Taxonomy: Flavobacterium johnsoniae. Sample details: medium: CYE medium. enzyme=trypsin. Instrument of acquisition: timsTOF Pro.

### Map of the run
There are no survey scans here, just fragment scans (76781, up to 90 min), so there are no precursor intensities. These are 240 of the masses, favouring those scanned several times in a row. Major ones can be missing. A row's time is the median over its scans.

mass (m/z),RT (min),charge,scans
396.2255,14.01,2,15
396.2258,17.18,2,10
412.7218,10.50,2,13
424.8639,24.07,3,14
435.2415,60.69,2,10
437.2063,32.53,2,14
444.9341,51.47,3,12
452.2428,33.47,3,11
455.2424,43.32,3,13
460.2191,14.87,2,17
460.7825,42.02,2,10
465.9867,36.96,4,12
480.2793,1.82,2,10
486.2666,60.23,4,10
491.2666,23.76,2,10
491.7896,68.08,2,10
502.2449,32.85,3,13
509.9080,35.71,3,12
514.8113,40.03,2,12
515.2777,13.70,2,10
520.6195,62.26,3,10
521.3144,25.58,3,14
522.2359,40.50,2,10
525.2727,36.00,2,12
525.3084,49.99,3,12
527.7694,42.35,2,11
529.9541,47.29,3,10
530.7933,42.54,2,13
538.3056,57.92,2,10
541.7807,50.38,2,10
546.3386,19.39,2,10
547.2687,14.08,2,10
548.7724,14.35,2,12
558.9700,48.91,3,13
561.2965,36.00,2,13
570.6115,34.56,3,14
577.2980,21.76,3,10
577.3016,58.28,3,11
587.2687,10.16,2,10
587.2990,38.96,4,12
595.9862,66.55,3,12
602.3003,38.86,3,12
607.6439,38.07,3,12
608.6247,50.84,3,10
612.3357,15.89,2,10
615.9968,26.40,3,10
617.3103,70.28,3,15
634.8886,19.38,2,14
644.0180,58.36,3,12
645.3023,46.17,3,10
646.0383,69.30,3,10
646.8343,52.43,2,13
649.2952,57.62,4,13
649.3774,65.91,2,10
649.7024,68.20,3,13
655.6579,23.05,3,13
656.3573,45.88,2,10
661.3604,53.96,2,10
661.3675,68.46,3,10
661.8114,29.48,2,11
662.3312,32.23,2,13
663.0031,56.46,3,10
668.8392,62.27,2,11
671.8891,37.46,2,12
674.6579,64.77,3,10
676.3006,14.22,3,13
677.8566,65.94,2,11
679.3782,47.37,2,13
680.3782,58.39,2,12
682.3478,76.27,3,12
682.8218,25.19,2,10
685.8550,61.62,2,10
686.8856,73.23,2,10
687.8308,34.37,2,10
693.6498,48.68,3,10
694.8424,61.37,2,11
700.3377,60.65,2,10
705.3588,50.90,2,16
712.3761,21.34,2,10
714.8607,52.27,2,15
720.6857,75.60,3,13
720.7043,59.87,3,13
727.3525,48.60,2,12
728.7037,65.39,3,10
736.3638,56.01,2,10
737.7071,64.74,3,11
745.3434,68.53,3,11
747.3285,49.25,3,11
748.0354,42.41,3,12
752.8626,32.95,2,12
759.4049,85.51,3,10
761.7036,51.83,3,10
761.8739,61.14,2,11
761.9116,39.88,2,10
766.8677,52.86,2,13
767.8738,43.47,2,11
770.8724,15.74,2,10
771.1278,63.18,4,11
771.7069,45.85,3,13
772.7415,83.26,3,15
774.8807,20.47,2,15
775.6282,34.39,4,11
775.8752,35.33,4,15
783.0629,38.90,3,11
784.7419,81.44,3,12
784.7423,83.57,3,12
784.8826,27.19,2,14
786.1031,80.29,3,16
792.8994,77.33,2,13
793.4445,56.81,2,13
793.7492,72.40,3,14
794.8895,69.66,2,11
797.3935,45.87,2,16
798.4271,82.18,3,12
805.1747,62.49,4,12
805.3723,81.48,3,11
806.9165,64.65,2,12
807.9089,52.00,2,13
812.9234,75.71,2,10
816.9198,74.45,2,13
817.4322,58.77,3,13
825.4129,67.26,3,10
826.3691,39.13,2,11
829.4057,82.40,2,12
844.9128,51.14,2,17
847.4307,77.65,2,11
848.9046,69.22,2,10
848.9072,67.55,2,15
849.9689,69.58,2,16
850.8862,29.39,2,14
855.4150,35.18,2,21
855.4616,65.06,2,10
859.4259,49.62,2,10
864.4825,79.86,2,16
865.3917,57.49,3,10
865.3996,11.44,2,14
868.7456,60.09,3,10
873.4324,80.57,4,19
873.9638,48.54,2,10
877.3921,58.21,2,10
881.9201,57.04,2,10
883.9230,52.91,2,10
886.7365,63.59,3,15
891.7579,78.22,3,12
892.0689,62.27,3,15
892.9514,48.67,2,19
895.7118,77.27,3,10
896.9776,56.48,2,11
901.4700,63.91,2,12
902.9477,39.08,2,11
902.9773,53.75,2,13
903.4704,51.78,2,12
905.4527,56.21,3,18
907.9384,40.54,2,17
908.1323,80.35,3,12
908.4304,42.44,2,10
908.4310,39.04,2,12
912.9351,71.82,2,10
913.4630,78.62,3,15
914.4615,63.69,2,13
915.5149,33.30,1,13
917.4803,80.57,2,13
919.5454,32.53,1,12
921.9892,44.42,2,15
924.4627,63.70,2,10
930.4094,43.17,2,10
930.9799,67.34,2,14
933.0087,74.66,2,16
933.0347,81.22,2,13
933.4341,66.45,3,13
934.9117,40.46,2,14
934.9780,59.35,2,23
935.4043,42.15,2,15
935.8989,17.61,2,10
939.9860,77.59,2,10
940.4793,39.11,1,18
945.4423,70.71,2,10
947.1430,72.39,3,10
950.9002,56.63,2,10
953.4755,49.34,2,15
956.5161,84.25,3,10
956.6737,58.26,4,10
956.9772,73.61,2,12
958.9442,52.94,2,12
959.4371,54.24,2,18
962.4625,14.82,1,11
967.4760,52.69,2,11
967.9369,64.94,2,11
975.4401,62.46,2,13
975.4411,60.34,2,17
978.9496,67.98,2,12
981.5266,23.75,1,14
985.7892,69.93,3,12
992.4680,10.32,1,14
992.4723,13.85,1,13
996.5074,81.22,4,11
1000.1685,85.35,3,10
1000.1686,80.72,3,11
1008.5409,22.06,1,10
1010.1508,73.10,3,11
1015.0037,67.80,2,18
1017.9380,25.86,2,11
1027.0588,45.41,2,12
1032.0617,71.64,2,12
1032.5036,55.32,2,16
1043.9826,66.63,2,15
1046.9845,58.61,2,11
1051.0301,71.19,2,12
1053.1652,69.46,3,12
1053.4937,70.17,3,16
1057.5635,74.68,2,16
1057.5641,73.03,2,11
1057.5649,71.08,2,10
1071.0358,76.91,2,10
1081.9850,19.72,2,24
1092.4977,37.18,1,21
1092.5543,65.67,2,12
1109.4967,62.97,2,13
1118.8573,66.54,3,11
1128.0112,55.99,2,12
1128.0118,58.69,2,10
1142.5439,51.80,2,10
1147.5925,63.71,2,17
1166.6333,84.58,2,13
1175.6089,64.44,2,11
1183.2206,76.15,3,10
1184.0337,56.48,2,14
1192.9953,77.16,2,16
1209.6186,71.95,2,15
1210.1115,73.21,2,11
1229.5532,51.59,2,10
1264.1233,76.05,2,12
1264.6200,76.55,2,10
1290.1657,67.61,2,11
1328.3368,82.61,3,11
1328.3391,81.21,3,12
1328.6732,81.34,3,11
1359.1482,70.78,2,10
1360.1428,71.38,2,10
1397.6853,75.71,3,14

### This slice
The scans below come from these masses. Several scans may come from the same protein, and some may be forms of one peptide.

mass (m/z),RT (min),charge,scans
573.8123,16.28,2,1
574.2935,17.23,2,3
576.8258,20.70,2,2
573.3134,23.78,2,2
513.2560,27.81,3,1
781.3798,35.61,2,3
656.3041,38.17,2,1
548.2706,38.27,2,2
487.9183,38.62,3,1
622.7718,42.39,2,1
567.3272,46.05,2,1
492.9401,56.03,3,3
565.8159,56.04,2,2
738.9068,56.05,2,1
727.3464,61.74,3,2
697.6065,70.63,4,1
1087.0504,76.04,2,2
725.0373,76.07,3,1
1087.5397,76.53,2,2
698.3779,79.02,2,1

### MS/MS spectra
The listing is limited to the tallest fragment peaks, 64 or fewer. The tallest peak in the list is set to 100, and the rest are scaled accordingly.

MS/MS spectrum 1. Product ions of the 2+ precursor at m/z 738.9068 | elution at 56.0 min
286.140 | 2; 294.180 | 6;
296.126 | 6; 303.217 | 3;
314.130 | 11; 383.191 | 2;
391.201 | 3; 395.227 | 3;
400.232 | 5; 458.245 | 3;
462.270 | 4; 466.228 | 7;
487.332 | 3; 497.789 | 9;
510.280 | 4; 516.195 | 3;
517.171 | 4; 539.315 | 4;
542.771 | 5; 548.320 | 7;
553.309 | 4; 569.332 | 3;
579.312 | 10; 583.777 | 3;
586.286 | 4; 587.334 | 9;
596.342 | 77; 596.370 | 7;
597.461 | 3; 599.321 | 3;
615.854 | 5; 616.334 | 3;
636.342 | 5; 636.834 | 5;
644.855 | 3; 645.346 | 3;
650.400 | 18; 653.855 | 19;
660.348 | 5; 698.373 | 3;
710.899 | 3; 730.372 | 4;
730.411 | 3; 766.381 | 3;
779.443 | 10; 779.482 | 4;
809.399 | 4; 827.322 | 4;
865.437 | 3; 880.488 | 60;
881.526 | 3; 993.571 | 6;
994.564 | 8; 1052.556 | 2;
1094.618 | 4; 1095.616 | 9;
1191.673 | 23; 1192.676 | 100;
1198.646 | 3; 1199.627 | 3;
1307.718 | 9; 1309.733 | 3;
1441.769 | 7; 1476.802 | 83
Best match: GIDPTITEYALKR
Certainty: very strong
Ions assigned:
- 286.140: b3
- 303.217: y2
- 383.191: b4
- 466.228: b5-18
- 487.332: y4
- 579.312: b6-18
- 587.334: y10-18^2+
- 596.342: y10^2+
- 644.855: y11-18^2+
- 645.346: y11-17^2+
- 650.400: y5
- 653.855: y11^2+
- 698.373: b7
- 779.443: y6
- 809.399: b8-18
- 880.488: y7
- 993.571: y8
- 1094.618: y9
- 1191.673: y10
- 1476.802: prec

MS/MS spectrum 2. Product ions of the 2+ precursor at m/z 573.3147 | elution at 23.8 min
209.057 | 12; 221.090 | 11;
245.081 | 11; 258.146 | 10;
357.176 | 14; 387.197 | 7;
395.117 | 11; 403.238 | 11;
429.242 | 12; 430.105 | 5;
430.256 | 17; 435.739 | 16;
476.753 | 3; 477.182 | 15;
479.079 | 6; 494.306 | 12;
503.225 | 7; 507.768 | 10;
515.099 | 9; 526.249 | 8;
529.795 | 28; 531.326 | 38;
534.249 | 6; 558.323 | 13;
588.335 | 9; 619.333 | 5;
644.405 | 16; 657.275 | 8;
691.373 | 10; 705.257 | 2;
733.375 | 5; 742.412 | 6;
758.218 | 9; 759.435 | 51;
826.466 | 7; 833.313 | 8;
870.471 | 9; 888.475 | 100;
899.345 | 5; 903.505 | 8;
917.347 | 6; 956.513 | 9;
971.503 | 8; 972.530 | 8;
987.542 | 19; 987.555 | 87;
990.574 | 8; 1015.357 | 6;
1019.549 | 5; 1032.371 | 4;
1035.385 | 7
Best match: SAVEDLKVER
Certainty: very strong
Ions assigned:
- 258.146: b3
- 435.739: y7-18^2+
- 529.795: y9^2+
- 531.326: y4
- 644.405: y5
- 742.412: y6-17
- 759.435: y6
- 870.471: y7-18
- 888.475: y7
- 971.503: b9
- 987.542: y8

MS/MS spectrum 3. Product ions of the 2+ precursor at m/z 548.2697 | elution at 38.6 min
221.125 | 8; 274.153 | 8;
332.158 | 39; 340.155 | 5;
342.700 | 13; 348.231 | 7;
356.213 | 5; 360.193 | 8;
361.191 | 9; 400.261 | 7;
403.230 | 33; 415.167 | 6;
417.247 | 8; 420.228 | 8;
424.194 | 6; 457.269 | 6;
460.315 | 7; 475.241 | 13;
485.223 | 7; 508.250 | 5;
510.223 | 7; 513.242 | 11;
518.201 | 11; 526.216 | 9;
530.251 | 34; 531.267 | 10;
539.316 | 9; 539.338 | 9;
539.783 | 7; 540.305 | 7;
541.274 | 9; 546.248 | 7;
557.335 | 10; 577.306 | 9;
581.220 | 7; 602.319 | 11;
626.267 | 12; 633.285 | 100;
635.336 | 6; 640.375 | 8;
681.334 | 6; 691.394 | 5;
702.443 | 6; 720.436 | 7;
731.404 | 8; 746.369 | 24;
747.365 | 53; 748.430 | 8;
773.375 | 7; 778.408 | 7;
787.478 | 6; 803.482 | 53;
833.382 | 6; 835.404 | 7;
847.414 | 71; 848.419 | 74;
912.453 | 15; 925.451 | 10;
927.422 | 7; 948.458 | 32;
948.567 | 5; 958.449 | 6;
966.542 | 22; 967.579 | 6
Best match: FTTLDDVER
Certainty: very strong
Ions assigned:
- 332.158: b3-18
- 403.230: y3
- 633.285: y5
- 746.369: y6
- 847.414: y7
- 848.419: y7 iso1
- 948.458: y8
Further peaks fit a co-eluting peptide: KYTLEIVTK, 2+, precursor 547.83. Ions: y4 460.315, b5 635.336, y6 702.443, b6 748.430

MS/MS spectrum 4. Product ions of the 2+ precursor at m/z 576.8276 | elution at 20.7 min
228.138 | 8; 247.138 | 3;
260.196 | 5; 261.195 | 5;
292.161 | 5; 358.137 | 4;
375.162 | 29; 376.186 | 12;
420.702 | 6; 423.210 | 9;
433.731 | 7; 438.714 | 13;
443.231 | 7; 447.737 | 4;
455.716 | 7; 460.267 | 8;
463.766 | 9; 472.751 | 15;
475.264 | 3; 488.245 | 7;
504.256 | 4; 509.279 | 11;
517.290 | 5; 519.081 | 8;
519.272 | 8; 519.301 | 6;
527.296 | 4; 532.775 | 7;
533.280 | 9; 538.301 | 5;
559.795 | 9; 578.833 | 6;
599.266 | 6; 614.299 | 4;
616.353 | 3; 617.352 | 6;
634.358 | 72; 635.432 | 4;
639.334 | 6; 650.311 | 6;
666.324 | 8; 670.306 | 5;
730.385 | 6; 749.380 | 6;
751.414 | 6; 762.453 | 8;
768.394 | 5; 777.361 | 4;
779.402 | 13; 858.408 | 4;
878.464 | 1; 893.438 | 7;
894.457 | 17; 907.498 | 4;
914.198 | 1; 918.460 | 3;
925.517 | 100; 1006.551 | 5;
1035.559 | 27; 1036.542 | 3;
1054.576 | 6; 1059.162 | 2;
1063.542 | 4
Best match: VQYKPNYIK
Certainty: very strong
Ions assigned:
- 228.138: b2
- 260.196: y2
- 438.714: b7-17^2+
- 519.301: b4
- 527.296: y8^2+
- 616.353: b5
- 634.358: y5
- 730.385: b6
- 762.453: y6
- 893.438: b7
- 925.517: y7
- 1006.551: b8
- 1036.542: y8-17

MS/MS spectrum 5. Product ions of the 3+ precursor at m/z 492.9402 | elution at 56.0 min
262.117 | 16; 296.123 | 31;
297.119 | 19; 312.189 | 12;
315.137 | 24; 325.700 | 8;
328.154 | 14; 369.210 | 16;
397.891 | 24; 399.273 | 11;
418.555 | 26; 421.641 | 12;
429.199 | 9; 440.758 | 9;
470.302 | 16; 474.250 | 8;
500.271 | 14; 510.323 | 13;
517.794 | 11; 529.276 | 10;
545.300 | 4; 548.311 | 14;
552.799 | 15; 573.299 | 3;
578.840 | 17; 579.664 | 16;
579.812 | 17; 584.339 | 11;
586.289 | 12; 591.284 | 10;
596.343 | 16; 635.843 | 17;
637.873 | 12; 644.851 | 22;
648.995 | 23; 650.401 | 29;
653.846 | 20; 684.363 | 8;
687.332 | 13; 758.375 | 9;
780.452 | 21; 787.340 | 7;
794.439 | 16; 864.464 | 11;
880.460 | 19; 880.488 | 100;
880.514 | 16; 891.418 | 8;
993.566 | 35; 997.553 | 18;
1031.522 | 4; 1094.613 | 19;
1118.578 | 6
The same neutral mass as scan 1, at another charge and at about the same time. Recurring here: that scan's y5, y7, y8, y9, y10^2+ and y11^2+.
Best match: GIDPTITEYALKR
Certainty: very strong
Ions assigned:
- 312.189: internal PTI
- 325.700: y5^2+
- 397.891: y10^3+
- 399.273: y3-17
- 470.302: y4-17
- 596.343: y10^2+
- 644.851: y11-18^2+
- 650.401: y5
- 653.846: y11^2+
- 880.488: y7
- 993.566: y8
- 1094.613: y9

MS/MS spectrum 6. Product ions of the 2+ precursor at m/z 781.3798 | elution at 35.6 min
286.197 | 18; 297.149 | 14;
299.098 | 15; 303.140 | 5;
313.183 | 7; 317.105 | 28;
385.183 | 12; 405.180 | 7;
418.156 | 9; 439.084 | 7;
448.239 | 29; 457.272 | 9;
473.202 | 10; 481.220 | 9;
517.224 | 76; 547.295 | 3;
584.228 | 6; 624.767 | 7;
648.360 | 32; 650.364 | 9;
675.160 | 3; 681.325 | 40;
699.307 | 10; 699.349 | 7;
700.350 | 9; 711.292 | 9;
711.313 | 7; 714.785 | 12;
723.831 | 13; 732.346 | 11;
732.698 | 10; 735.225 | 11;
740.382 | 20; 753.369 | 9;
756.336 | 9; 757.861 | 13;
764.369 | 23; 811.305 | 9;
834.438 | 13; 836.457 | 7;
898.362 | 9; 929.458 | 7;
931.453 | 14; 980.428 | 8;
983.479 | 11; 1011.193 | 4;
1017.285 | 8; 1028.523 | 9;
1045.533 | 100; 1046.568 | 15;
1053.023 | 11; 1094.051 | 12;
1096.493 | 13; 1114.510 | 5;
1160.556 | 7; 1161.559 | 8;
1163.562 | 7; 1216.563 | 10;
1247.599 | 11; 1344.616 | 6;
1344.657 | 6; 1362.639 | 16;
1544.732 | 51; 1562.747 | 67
Best match: VTNSDPNWTVTAEK
Certainty: very strong
Ions assigned:
- 418.156: internal TNSD
- 448.239: y4
- 517.224: b5
- 648.360: y6
- 681.325: y12^2+
- 699.349: internal PNWTVT
- 711.292: b7-17
- 834.438: y7
- 931.453: y8-17
- 1028.523: y9-17
- 1045.533: y9
- 1096.493: b10-18
- 1114.510: b10
- 1160.556: y10
- 1161.559: y10 iso1
- 1247.599: y11
- 1344.616: y12-17

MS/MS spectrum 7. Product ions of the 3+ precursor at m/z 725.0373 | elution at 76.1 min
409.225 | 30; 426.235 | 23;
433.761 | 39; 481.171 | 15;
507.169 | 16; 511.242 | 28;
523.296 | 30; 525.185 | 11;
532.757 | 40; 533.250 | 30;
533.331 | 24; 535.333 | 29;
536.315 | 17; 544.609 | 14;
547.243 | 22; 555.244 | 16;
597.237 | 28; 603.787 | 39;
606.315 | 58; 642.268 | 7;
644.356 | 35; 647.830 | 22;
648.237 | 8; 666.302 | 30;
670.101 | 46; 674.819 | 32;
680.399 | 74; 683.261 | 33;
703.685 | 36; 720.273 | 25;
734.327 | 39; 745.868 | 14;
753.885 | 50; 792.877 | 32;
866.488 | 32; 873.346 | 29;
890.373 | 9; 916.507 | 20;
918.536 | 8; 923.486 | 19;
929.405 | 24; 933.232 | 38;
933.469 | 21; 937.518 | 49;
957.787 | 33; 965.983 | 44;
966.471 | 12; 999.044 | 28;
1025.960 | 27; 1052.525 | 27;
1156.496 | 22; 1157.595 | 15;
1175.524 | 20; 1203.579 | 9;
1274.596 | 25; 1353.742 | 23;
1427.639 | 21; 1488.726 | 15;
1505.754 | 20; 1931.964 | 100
Best match: EIPTINPDANGNAWFVSSIK
Certainty: strong
Ions assigned:
- 533.331: y5
- 536.315: b5-18
- 680.399: y6
- 866.488: y7
- 933.469: b9-18
- 937.518: y8
- 965.983: y18^2+
- 1488.726: y14-17
- 1505.754: y14

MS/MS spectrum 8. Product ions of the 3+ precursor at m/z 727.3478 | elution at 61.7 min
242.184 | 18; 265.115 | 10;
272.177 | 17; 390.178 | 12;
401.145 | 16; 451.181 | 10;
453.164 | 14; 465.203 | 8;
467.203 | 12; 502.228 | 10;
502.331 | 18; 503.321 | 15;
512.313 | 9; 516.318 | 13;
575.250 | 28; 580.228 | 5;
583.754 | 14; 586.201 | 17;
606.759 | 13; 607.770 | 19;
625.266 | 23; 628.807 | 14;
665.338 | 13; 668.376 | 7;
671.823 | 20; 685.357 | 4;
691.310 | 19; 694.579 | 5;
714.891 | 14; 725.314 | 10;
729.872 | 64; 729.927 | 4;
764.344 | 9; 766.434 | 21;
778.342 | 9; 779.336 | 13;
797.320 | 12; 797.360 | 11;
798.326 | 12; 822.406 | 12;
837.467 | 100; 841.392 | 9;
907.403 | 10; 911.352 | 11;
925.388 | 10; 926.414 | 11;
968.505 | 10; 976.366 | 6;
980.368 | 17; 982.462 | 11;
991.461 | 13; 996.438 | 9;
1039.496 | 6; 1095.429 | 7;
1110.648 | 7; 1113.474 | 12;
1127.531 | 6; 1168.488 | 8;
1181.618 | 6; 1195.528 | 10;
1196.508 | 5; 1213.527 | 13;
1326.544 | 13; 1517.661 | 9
Best match: SLDNAHSAEADTMATYEILK
Certainty: strong
Ions assigned:
- 242.184: y2-18
- 502.331: y4
- 606.759: b12^2+
- 725.314: b7
- 766.434: y6
- 778.342: b8-18
- 779.336: b8-17
- 837.467: y7
- 907.403: b9-18
- 925.388: b9
- 968.505: y8
- 996.438: b10
- 1326.544: b13-17

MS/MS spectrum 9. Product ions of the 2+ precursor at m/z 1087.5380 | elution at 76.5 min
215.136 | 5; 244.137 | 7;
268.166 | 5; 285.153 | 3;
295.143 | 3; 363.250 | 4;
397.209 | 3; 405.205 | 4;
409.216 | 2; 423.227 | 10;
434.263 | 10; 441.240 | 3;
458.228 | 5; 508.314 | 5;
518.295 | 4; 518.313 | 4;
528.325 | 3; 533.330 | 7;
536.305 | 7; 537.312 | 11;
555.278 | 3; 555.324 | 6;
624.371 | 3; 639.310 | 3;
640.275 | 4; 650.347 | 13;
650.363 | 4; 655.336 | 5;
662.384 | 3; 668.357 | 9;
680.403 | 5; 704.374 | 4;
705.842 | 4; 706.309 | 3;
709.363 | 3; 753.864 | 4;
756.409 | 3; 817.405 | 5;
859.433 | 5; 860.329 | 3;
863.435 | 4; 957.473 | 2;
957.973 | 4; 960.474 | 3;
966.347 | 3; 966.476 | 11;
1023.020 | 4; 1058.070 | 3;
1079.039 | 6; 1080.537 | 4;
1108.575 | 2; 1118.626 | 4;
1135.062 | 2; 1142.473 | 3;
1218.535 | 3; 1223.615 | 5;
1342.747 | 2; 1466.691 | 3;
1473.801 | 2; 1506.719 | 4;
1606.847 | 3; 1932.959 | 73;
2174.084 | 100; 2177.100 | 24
Compared with scan 7, the neutral mass is about 0.97 Da heavier. The peaks in common include scan 7's y5 and y6. Shifted by that mass, divided by the ion's charge: scan 7's y14 to 1506.719, y18^2+ to 966.476.
Best match: EIPTINPDAN(+0.98)GNAWFVSSIK
Certainty: strong
Ions assigned:
- 215.136: a2
- 423.227: b4-18
- 434.263: y4
- 441.240: b4
- 533.330: y5
- 536.305: b5-18
- 639.310: y12-17^2+
- 650.347: b6-18
- 662.384: y6-18
- 668.357: b6
- 680.403: y6
- 753.864: y14^2+
- 957.473: y18-18^2+
- 957.973: y18-17^2+
- 966.476: y18^2+
- 1023.020: y19^2+
- 1079.039: prec-17^2+
- 1108.575: y10
- 1223.615: y11
- 1506.719: y14
- 2174.084: prec

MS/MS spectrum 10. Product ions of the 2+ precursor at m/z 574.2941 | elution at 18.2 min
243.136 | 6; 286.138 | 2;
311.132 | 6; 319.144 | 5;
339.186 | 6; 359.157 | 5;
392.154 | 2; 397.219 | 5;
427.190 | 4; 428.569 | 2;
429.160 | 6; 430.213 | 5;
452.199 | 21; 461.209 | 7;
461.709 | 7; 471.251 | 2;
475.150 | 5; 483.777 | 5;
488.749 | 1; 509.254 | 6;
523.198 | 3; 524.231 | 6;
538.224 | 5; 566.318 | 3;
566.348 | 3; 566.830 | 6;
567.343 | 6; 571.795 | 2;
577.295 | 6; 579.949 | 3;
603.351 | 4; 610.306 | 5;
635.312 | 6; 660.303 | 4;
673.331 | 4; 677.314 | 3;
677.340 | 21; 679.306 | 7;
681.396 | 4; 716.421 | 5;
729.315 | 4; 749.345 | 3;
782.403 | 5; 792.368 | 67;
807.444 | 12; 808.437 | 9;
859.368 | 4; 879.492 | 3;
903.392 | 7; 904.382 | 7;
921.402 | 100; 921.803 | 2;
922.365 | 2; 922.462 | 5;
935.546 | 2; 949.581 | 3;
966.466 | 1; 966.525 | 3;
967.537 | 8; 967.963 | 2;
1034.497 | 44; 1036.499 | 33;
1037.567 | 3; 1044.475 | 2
Best match: ILEDTTHYR
Certainty: very strong
Ions assigned:
- 243.136: internal LE
- 452.199: y7-18^2+
- 461.209: y7^2+
- 461.709: y7^2+ iso1
- 471.251: b4
- 677.340: y5
- 792.368: y6
- 903.392: y7-18
- 904.382: y7-17
- 921.402: y7
- 1034.497: y8

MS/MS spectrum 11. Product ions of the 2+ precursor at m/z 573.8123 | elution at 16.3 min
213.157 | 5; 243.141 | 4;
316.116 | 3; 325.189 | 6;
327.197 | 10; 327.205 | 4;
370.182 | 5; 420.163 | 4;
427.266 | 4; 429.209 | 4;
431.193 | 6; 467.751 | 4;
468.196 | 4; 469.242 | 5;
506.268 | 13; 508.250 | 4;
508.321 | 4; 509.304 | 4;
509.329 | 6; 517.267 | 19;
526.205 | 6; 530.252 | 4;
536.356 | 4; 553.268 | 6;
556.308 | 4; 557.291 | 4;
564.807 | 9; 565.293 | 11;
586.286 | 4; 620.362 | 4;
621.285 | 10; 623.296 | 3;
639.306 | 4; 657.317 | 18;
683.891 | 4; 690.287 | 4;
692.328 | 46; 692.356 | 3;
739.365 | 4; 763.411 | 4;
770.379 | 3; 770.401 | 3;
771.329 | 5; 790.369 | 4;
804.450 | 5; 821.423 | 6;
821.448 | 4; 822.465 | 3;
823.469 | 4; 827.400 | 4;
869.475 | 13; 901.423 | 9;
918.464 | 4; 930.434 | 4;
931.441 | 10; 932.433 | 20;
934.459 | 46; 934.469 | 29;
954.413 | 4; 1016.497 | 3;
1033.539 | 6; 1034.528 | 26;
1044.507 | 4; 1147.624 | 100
Best match: LVNKADEVMK
Certainty: very strong
Ions assigned:
- 213.157: b2
- 316.116: internal ADE
- 327.205: b3
- 429.209: internal NKAD
- 506.268: y4
- 508.321: b5-18
- 509.304: b5-17
- 517.267: y9^2+
- 564.807: prec-18^2+
- 565.293: prec-17^2+
- 621.285: y5
- 692.328: y6
- 770.401: b7
- 869.475: b8
- 934.469: y8
- 1016.497: y9-17
- 1033.539: y9

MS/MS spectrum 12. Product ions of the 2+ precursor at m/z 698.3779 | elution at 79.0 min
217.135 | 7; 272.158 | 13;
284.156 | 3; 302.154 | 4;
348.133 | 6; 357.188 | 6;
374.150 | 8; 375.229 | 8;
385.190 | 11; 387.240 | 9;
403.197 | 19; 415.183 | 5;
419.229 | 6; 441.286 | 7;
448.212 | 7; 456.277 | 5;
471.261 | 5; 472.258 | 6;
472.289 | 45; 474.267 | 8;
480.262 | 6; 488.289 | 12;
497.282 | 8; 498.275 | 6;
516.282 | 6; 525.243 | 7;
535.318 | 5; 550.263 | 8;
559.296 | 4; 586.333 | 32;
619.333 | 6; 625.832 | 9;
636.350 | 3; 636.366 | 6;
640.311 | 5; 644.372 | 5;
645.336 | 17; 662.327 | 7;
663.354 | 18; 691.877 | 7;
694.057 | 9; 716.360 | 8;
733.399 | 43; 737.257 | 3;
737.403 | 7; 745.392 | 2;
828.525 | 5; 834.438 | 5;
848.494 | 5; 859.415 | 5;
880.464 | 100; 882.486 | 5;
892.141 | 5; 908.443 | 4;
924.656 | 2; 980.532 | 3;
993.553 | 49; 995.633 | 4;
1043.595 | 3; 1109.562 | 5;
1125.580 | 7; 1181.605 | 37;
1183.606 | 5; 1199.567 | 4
Best match: TLGMLFFNPSLR
Certainty: very strong
Ions assigned:
- 272.158: b3
- 302.154: internal LGM
- 375.229: y3
- 385.190: b4-18
- 403.197: b4
- 472.289: y4
- 488.289: a5
- 497.282: y8^2+
- 498.275: b5-18
- 516.282: b5
- 586.333: y5
- 645.336: b6-18
- 663.354: b6
- 716.360: y6-17
- 733.399: y6
- 880.464: y7
- 993.553: y8
- 1181.605: y10

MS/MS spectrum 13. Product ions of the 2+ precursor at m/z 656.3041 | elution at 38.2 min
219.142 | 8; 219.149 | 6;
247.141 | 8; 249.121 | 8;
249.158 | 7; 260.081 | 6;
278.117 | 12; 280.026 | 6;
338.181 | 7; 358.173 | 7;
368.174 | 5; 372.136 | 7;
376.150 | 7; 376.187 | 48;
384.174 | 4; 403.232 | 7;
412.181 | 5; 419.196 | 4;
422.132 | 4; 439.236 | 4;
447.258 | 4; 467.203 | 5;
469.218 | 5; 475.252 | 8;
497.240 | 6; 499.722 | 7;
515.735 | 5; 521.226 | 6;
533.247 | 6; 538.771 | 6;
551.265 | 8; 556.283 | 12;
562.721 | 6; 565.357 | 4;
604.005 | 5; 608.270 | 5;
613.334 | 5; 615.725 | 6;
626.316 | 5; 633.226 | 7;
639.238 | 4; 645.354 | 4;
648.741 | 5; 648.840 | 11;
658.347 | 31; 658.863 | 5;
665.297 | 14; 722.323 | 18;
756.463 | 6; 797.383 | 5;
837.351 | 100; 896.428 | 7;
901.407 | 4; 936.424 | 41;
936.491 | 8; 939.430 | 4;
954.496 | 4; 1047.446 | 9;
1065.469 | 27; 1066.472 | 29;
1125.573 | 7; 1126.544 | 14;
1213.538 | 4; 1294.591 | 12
Best match: VFEVN(+0.98)GNMSSAR
Certainty: very strong
Ions assigned:
- 219.149: a2
- 247.141: b2
- 358.173: b3-18
- 376.187: b3
- 447.258: a4
- 475.252: b4
- 533.247: y5-18
- 551.265: y5
- 665.297: y6
- 722.323: y7
- 837.351: y8
- 936.424: y9
- 1047.446: y10-18
- 1065.469: y10
- 1066.472: y10 iso1

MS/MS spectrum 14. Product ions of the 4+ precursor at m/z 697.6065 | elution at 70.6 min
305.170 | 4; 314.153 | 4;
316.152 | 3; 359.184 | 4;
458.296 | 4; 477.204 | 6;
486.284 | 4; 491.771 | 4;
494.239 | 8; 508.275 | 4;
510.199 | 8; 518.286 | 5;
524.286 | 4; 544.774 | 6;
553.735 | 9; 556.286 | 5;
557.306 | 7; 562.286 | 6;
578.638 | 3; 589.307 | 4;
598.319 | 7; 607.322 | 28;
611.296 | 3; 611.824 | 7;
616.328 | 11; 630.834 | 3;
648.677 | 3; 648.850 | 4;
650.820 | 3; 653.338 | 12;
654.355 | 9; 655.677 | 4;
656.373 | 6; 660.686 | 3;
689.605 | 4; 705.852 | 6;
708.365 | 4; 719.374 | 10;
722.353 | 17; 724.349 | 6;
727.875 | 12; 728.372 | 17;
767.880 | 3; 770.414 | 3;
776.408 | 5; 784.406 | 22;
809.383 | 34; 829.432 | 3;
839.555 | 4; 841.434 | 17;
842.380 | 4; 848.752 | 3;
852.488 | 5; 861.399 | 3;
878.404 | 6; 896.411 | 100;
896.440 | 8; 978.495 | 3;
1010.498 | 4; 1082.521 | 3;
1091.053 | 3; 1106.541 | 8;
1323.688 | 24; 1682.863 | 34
Best match: LSTALKEEHNVTMLNPLSSDLSTMR
Certainty: very strong
Ions assigned:
- 316.152: internal SDL
- 458.296: a5
- 477.204: y4-17
- 486.284: b5
- 494.239: y4
- 544.774: y10-18^2+
- 562.286: b10^2+
- 589.307: y5-18
- 607.322: y5
- 611.824: b11^2+
- 653.338: b12-18^2+
- 722.353: y6
- 724.349: y13-17^2+
- 727.875: b13^2+
- 728.372: b13^2+ iso1
- 784.406: b14^2+
- 809.383: y7
- 829.432: y22^3+
- 841.434: b15^2+
- 878.404: y8-18
- 896.411: y8
- 1082.521: b20-17^2+
- 1091.053: b20^2+
- 1106.541: y10
- 1323.688: b12

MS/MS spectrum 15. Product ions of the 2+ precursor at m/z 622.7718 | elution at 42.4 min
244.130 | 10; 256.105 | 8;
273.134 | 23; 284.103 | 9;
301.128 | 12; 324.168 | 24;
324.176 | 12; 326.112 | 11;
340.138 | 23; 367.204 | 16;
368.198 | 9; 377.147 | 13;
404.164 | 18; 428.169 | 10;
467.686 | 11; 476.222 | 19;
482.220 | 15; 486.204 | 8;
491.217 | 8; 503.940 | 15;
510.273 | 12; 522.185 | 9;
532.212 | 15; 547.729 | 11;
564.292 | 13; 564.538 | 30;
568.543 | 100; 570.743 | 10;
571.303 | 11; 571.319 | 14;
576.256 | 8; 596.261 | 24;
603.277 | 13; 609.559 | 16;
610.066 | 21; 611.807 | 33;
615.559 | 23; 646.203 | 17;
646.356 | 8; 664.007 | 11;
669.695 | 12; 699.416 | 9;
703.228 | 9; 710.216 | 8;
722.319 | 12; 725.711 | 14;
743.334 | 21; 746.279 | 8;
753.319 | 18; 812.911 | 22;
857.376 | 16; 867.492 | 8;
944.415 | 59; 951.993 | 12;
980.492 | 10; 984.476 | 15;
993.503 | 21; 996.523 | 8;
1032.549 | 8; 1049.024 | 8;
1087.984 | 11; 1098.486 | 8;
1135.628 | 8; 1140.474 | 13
Best match: NWSNFNDYGK
Certainty: very strong
Ions assigned:
- 273.134: a2
- 284.103: b2-17
- 301.128: b2
- 367.204: y3
- 482.220: y4
- 596.261: y5
- 743.334: y6
- 746.279: b6-17
- 857.376: y7
- 944.415: y8

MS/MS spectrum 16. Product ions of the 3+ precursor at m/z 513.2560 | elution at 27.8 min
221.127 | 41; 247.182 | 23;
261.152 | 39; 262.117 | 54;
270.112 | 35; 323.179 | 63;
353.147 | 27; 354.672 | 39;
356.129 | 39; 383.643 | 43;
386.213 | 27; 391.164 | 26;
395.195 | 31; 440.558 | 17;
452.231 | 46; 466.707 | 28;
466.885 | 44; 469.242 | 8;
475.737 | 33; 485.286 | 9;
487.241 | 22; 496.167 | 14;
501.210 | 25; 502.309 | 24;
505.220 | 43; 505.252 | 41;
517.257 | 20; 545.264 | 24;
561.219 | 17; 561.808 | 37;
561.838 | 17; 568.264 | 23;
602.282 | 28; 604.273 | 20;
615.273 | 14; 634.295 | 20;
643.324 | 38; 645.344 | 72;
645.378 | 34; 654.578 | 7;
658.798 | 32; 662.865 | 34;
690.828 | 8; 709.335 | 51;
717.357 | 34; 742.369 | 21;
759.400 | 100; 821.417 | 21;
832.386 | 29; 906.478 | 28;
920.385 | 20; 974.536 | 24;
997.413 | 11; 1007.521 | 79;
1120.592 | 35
Best match: SNSELTFNPDGTKK
Certainty: strong
Ions assigned:
- 323.179: y6^2+
- 615.273: b6-17
- 645.344: y6
- 717.357: y13-17^2+
- 742.369: y7-17
- 759.400: y7
- 906.478: y8
- 1007.521: y9
- 1120.592: y10

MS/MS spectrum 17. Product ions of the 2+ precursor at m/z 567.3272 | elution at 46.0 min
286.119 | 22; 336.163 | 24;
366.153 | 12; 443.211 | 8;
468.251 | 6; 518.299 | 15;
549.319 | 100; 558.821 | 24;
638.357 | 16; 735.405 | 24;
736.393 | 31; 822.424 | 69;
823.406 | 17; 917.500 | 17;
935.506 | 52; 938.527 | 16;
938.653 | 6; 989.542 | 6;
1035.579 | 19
Best match: VVLSWAPHPK
Certainty: strong
Ions assigned:
- 468.251: y8^2+
- 549.319: y5
- 558.821: prec-17^2+
- 638.357: b6-18
- 735.405: y6
- 822.424: y7
- 917.500: y8-18
- 935.506: y8

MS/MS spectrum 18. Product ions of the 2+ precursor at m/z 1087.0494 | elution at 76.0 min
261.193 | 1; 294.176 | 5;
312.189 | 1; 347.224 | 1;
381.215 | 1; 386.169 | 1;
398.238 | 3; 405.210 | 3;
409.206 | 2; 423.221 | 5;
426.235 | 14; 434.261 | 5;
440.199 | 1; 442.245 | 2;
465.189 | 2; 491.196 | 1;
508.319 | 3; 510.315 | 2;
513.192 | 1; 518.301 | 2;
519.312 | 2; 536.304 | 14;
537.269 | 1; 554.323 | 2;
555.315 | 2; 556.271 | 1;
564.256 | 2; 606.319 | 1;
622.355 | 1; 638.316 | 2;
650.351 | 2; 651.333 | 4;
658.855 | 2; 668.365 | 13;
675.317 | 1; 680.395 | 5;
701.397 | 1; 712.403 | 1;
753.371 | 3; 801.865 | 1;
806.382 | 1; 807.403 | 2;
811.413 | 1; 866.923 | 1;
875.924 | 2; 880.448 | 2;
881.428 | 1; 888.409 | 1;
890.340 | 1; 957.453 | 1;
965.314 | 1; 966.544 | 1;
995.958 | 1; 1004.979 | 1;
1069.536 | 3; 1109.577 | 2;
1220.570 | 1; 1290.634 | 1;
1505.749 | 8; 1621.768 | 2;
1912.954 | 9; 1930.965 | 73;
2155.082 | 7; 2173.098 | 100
Compared with scan 9, the neutral mass is about 0.98 Da lighter. The peaks in common include that scan's b6, y4 and y6. Shifted by that mass, divided by the ion's charge: scan 9's y14 to 1505.749, y14^2+ to 753.371.
Best match: EIPTINPDANGNAWFVSSIK
Certainty: strong
Ions assigned:
- 312.189: a3
- 347.224: y3
- 423.221: b4-18
- 426.235: internal PTIN
- 434.261: y4
- 536.304: b5-18
- 554.323: b5
- 638.316: y12-18^2+
- 650.351: b6-18
- 651.333: b6-17
- 668.365: b6
- 680.395: y6
- 753.371: y14^2+
- 866.923: y16^2+
- 880.448: b8
- 1505.749: y14
- 1912.954: y18-18
- 1930.965: y18
- 2173.098: prec

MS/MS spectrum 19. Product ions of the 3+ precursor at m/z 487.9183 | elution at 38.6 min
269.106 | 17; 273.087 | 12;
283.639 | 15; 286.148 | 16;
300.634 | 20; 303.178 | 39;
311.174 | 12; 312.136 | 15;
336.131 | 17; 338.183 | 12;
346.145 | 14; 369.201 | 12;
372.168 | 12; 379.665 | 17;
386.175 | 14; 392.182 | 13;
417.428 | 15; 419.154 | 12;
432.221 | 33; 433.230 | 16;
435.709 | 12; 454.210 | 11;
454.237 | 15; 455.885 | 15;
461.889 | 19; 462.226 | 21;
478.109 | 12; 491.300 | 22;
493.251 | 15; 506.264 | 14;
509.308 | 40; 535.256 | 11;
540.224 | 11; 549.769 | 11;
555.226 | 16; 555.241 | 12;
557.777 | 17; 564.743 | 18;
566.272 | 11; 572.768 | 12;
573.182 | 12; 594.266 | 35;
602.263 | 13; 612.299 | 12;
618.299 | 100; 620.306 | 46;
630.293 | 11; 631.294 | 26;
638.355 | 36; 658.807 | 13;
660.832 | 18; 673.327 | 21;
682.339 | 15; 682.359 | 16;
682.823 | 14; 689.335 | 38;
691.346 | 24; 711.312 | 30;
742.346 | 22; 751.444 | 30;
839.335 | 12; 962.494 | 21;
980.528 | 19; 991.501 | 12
Best match: VYGYNNIEFSKK
Certainty: strong
Ions assigned:
- 491.300: y4-18
- 509.308: y4
- 638.355: y5
- 673.327: y11-17^2+
- 711.312: b6
- 751.444: y6
- 962.494: y8-17

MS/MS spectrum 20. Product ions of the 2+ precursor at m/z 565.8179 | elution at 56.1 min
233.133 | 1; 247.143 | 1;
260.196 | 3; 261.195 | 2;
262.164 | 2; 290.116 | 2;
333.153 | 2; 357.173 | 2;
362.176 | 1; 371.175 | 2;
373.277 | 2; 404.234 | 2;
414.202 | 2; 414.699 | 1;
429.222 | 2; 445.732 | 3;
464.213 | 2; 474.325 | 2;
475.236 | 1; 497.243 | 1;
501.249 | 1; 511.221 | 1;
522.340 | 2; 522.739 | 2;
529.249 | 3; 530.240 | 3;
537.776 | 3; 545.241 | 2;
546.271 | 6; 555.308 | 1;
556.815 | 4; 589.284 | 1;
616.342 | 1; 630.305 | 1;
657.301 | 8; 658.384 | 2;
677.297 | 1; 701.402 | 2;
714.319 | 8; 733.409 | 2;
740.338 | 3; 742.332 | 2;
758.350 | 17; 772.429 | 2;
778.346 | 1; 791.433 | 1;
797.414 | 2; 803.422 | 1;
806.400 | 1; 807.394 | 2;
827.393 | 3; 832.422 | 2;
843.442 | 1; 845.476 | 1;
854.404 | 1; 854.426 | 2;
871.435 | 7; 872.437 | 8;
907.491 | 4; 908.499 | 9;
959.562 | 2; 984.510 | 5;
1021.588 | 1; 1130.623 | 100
Best match: no peptide assigned

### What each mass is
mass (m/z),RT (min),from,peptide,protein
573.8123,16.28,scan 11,LVNKADEVMK,Membrane protein YfhO (A5FH64)
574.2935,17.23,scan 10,ILEDTTHYR,Membrane protein YfhO (A5FH64)
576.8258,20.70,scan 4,VQYKPNYIK,Membrane protein YfhO (A5FH64)
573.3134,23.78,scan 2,SAVEDLKVER,cysteine desulfurase (A5FGX3)
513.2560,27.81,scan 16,SNSELTFNPDGTKK,Membrane protein YfhO (A5FH64)
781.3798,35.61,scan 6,VTNSDPNWTVTAEK,argF'
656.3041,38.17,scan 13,VFEVN(+0.98)GNMSSAR,Membrane protein YfhO (A5FH64)
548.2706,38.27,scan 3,FTTLDDVER,pheT
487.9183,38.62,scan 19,VYGYNNIEFSKK,pheT
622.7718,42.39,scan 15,NWSNFNDYGK,argF'
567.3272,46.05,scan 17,VVLSWAPHPK,argF'
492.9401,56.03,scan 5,GIDPTITEYALKR,pheT
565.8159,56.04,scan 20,no label,-
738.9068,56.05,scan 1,GIDPTITEYALKR,pheT
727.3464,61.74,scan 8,SLDNAHSAEADTMATYEILK,DNA polymerase-3 subunit epsilon (A0A1M5JK56)
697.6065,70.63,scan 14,LSTALKEEHNVTMLNPLSSDLSTMR,pheT
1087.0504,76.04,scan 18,EIPTINPDANGNAWFVSSIK,Membrane protein YfhO (A5FH64)
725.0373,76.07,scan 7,EIPTINPDANGNAWFVSSIK,Membrane protein YfhO (A5FH64)
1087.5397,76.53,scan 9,EIPTINPDAN(+0.98)GNAWFVSSIK,Membrane protein YfhO (A5FH64)
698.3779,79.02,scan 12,TLGMLFFNPSLR,argF'

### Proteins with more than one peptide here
- Scans 1, 3, 5, 14 and 19: 4 peptides of Phenylalanine--tRNA ligase beta subunit (pheT, A5FFM8). These scans cover residues 300-308, 376-388, 481-492 and 537-561 of its 806 residues.
- Scans 4, 7, 9, 10, 11, 13, 16 and 18: 6 peptides of Membrane protein YfhO (Fjoh_2424, A5FH64). These scans cover residues 253-266, 568-588, 640-669 and 709-717 of its 812 residues.
- Scans 6, 12, 15 and 17: 4 peptides of N-succinylornithine carbamoyltransferase (argF', A0A1M5MEM3). These scans cover residues 46-57, 177-186 and 246-269 of its 324 residues.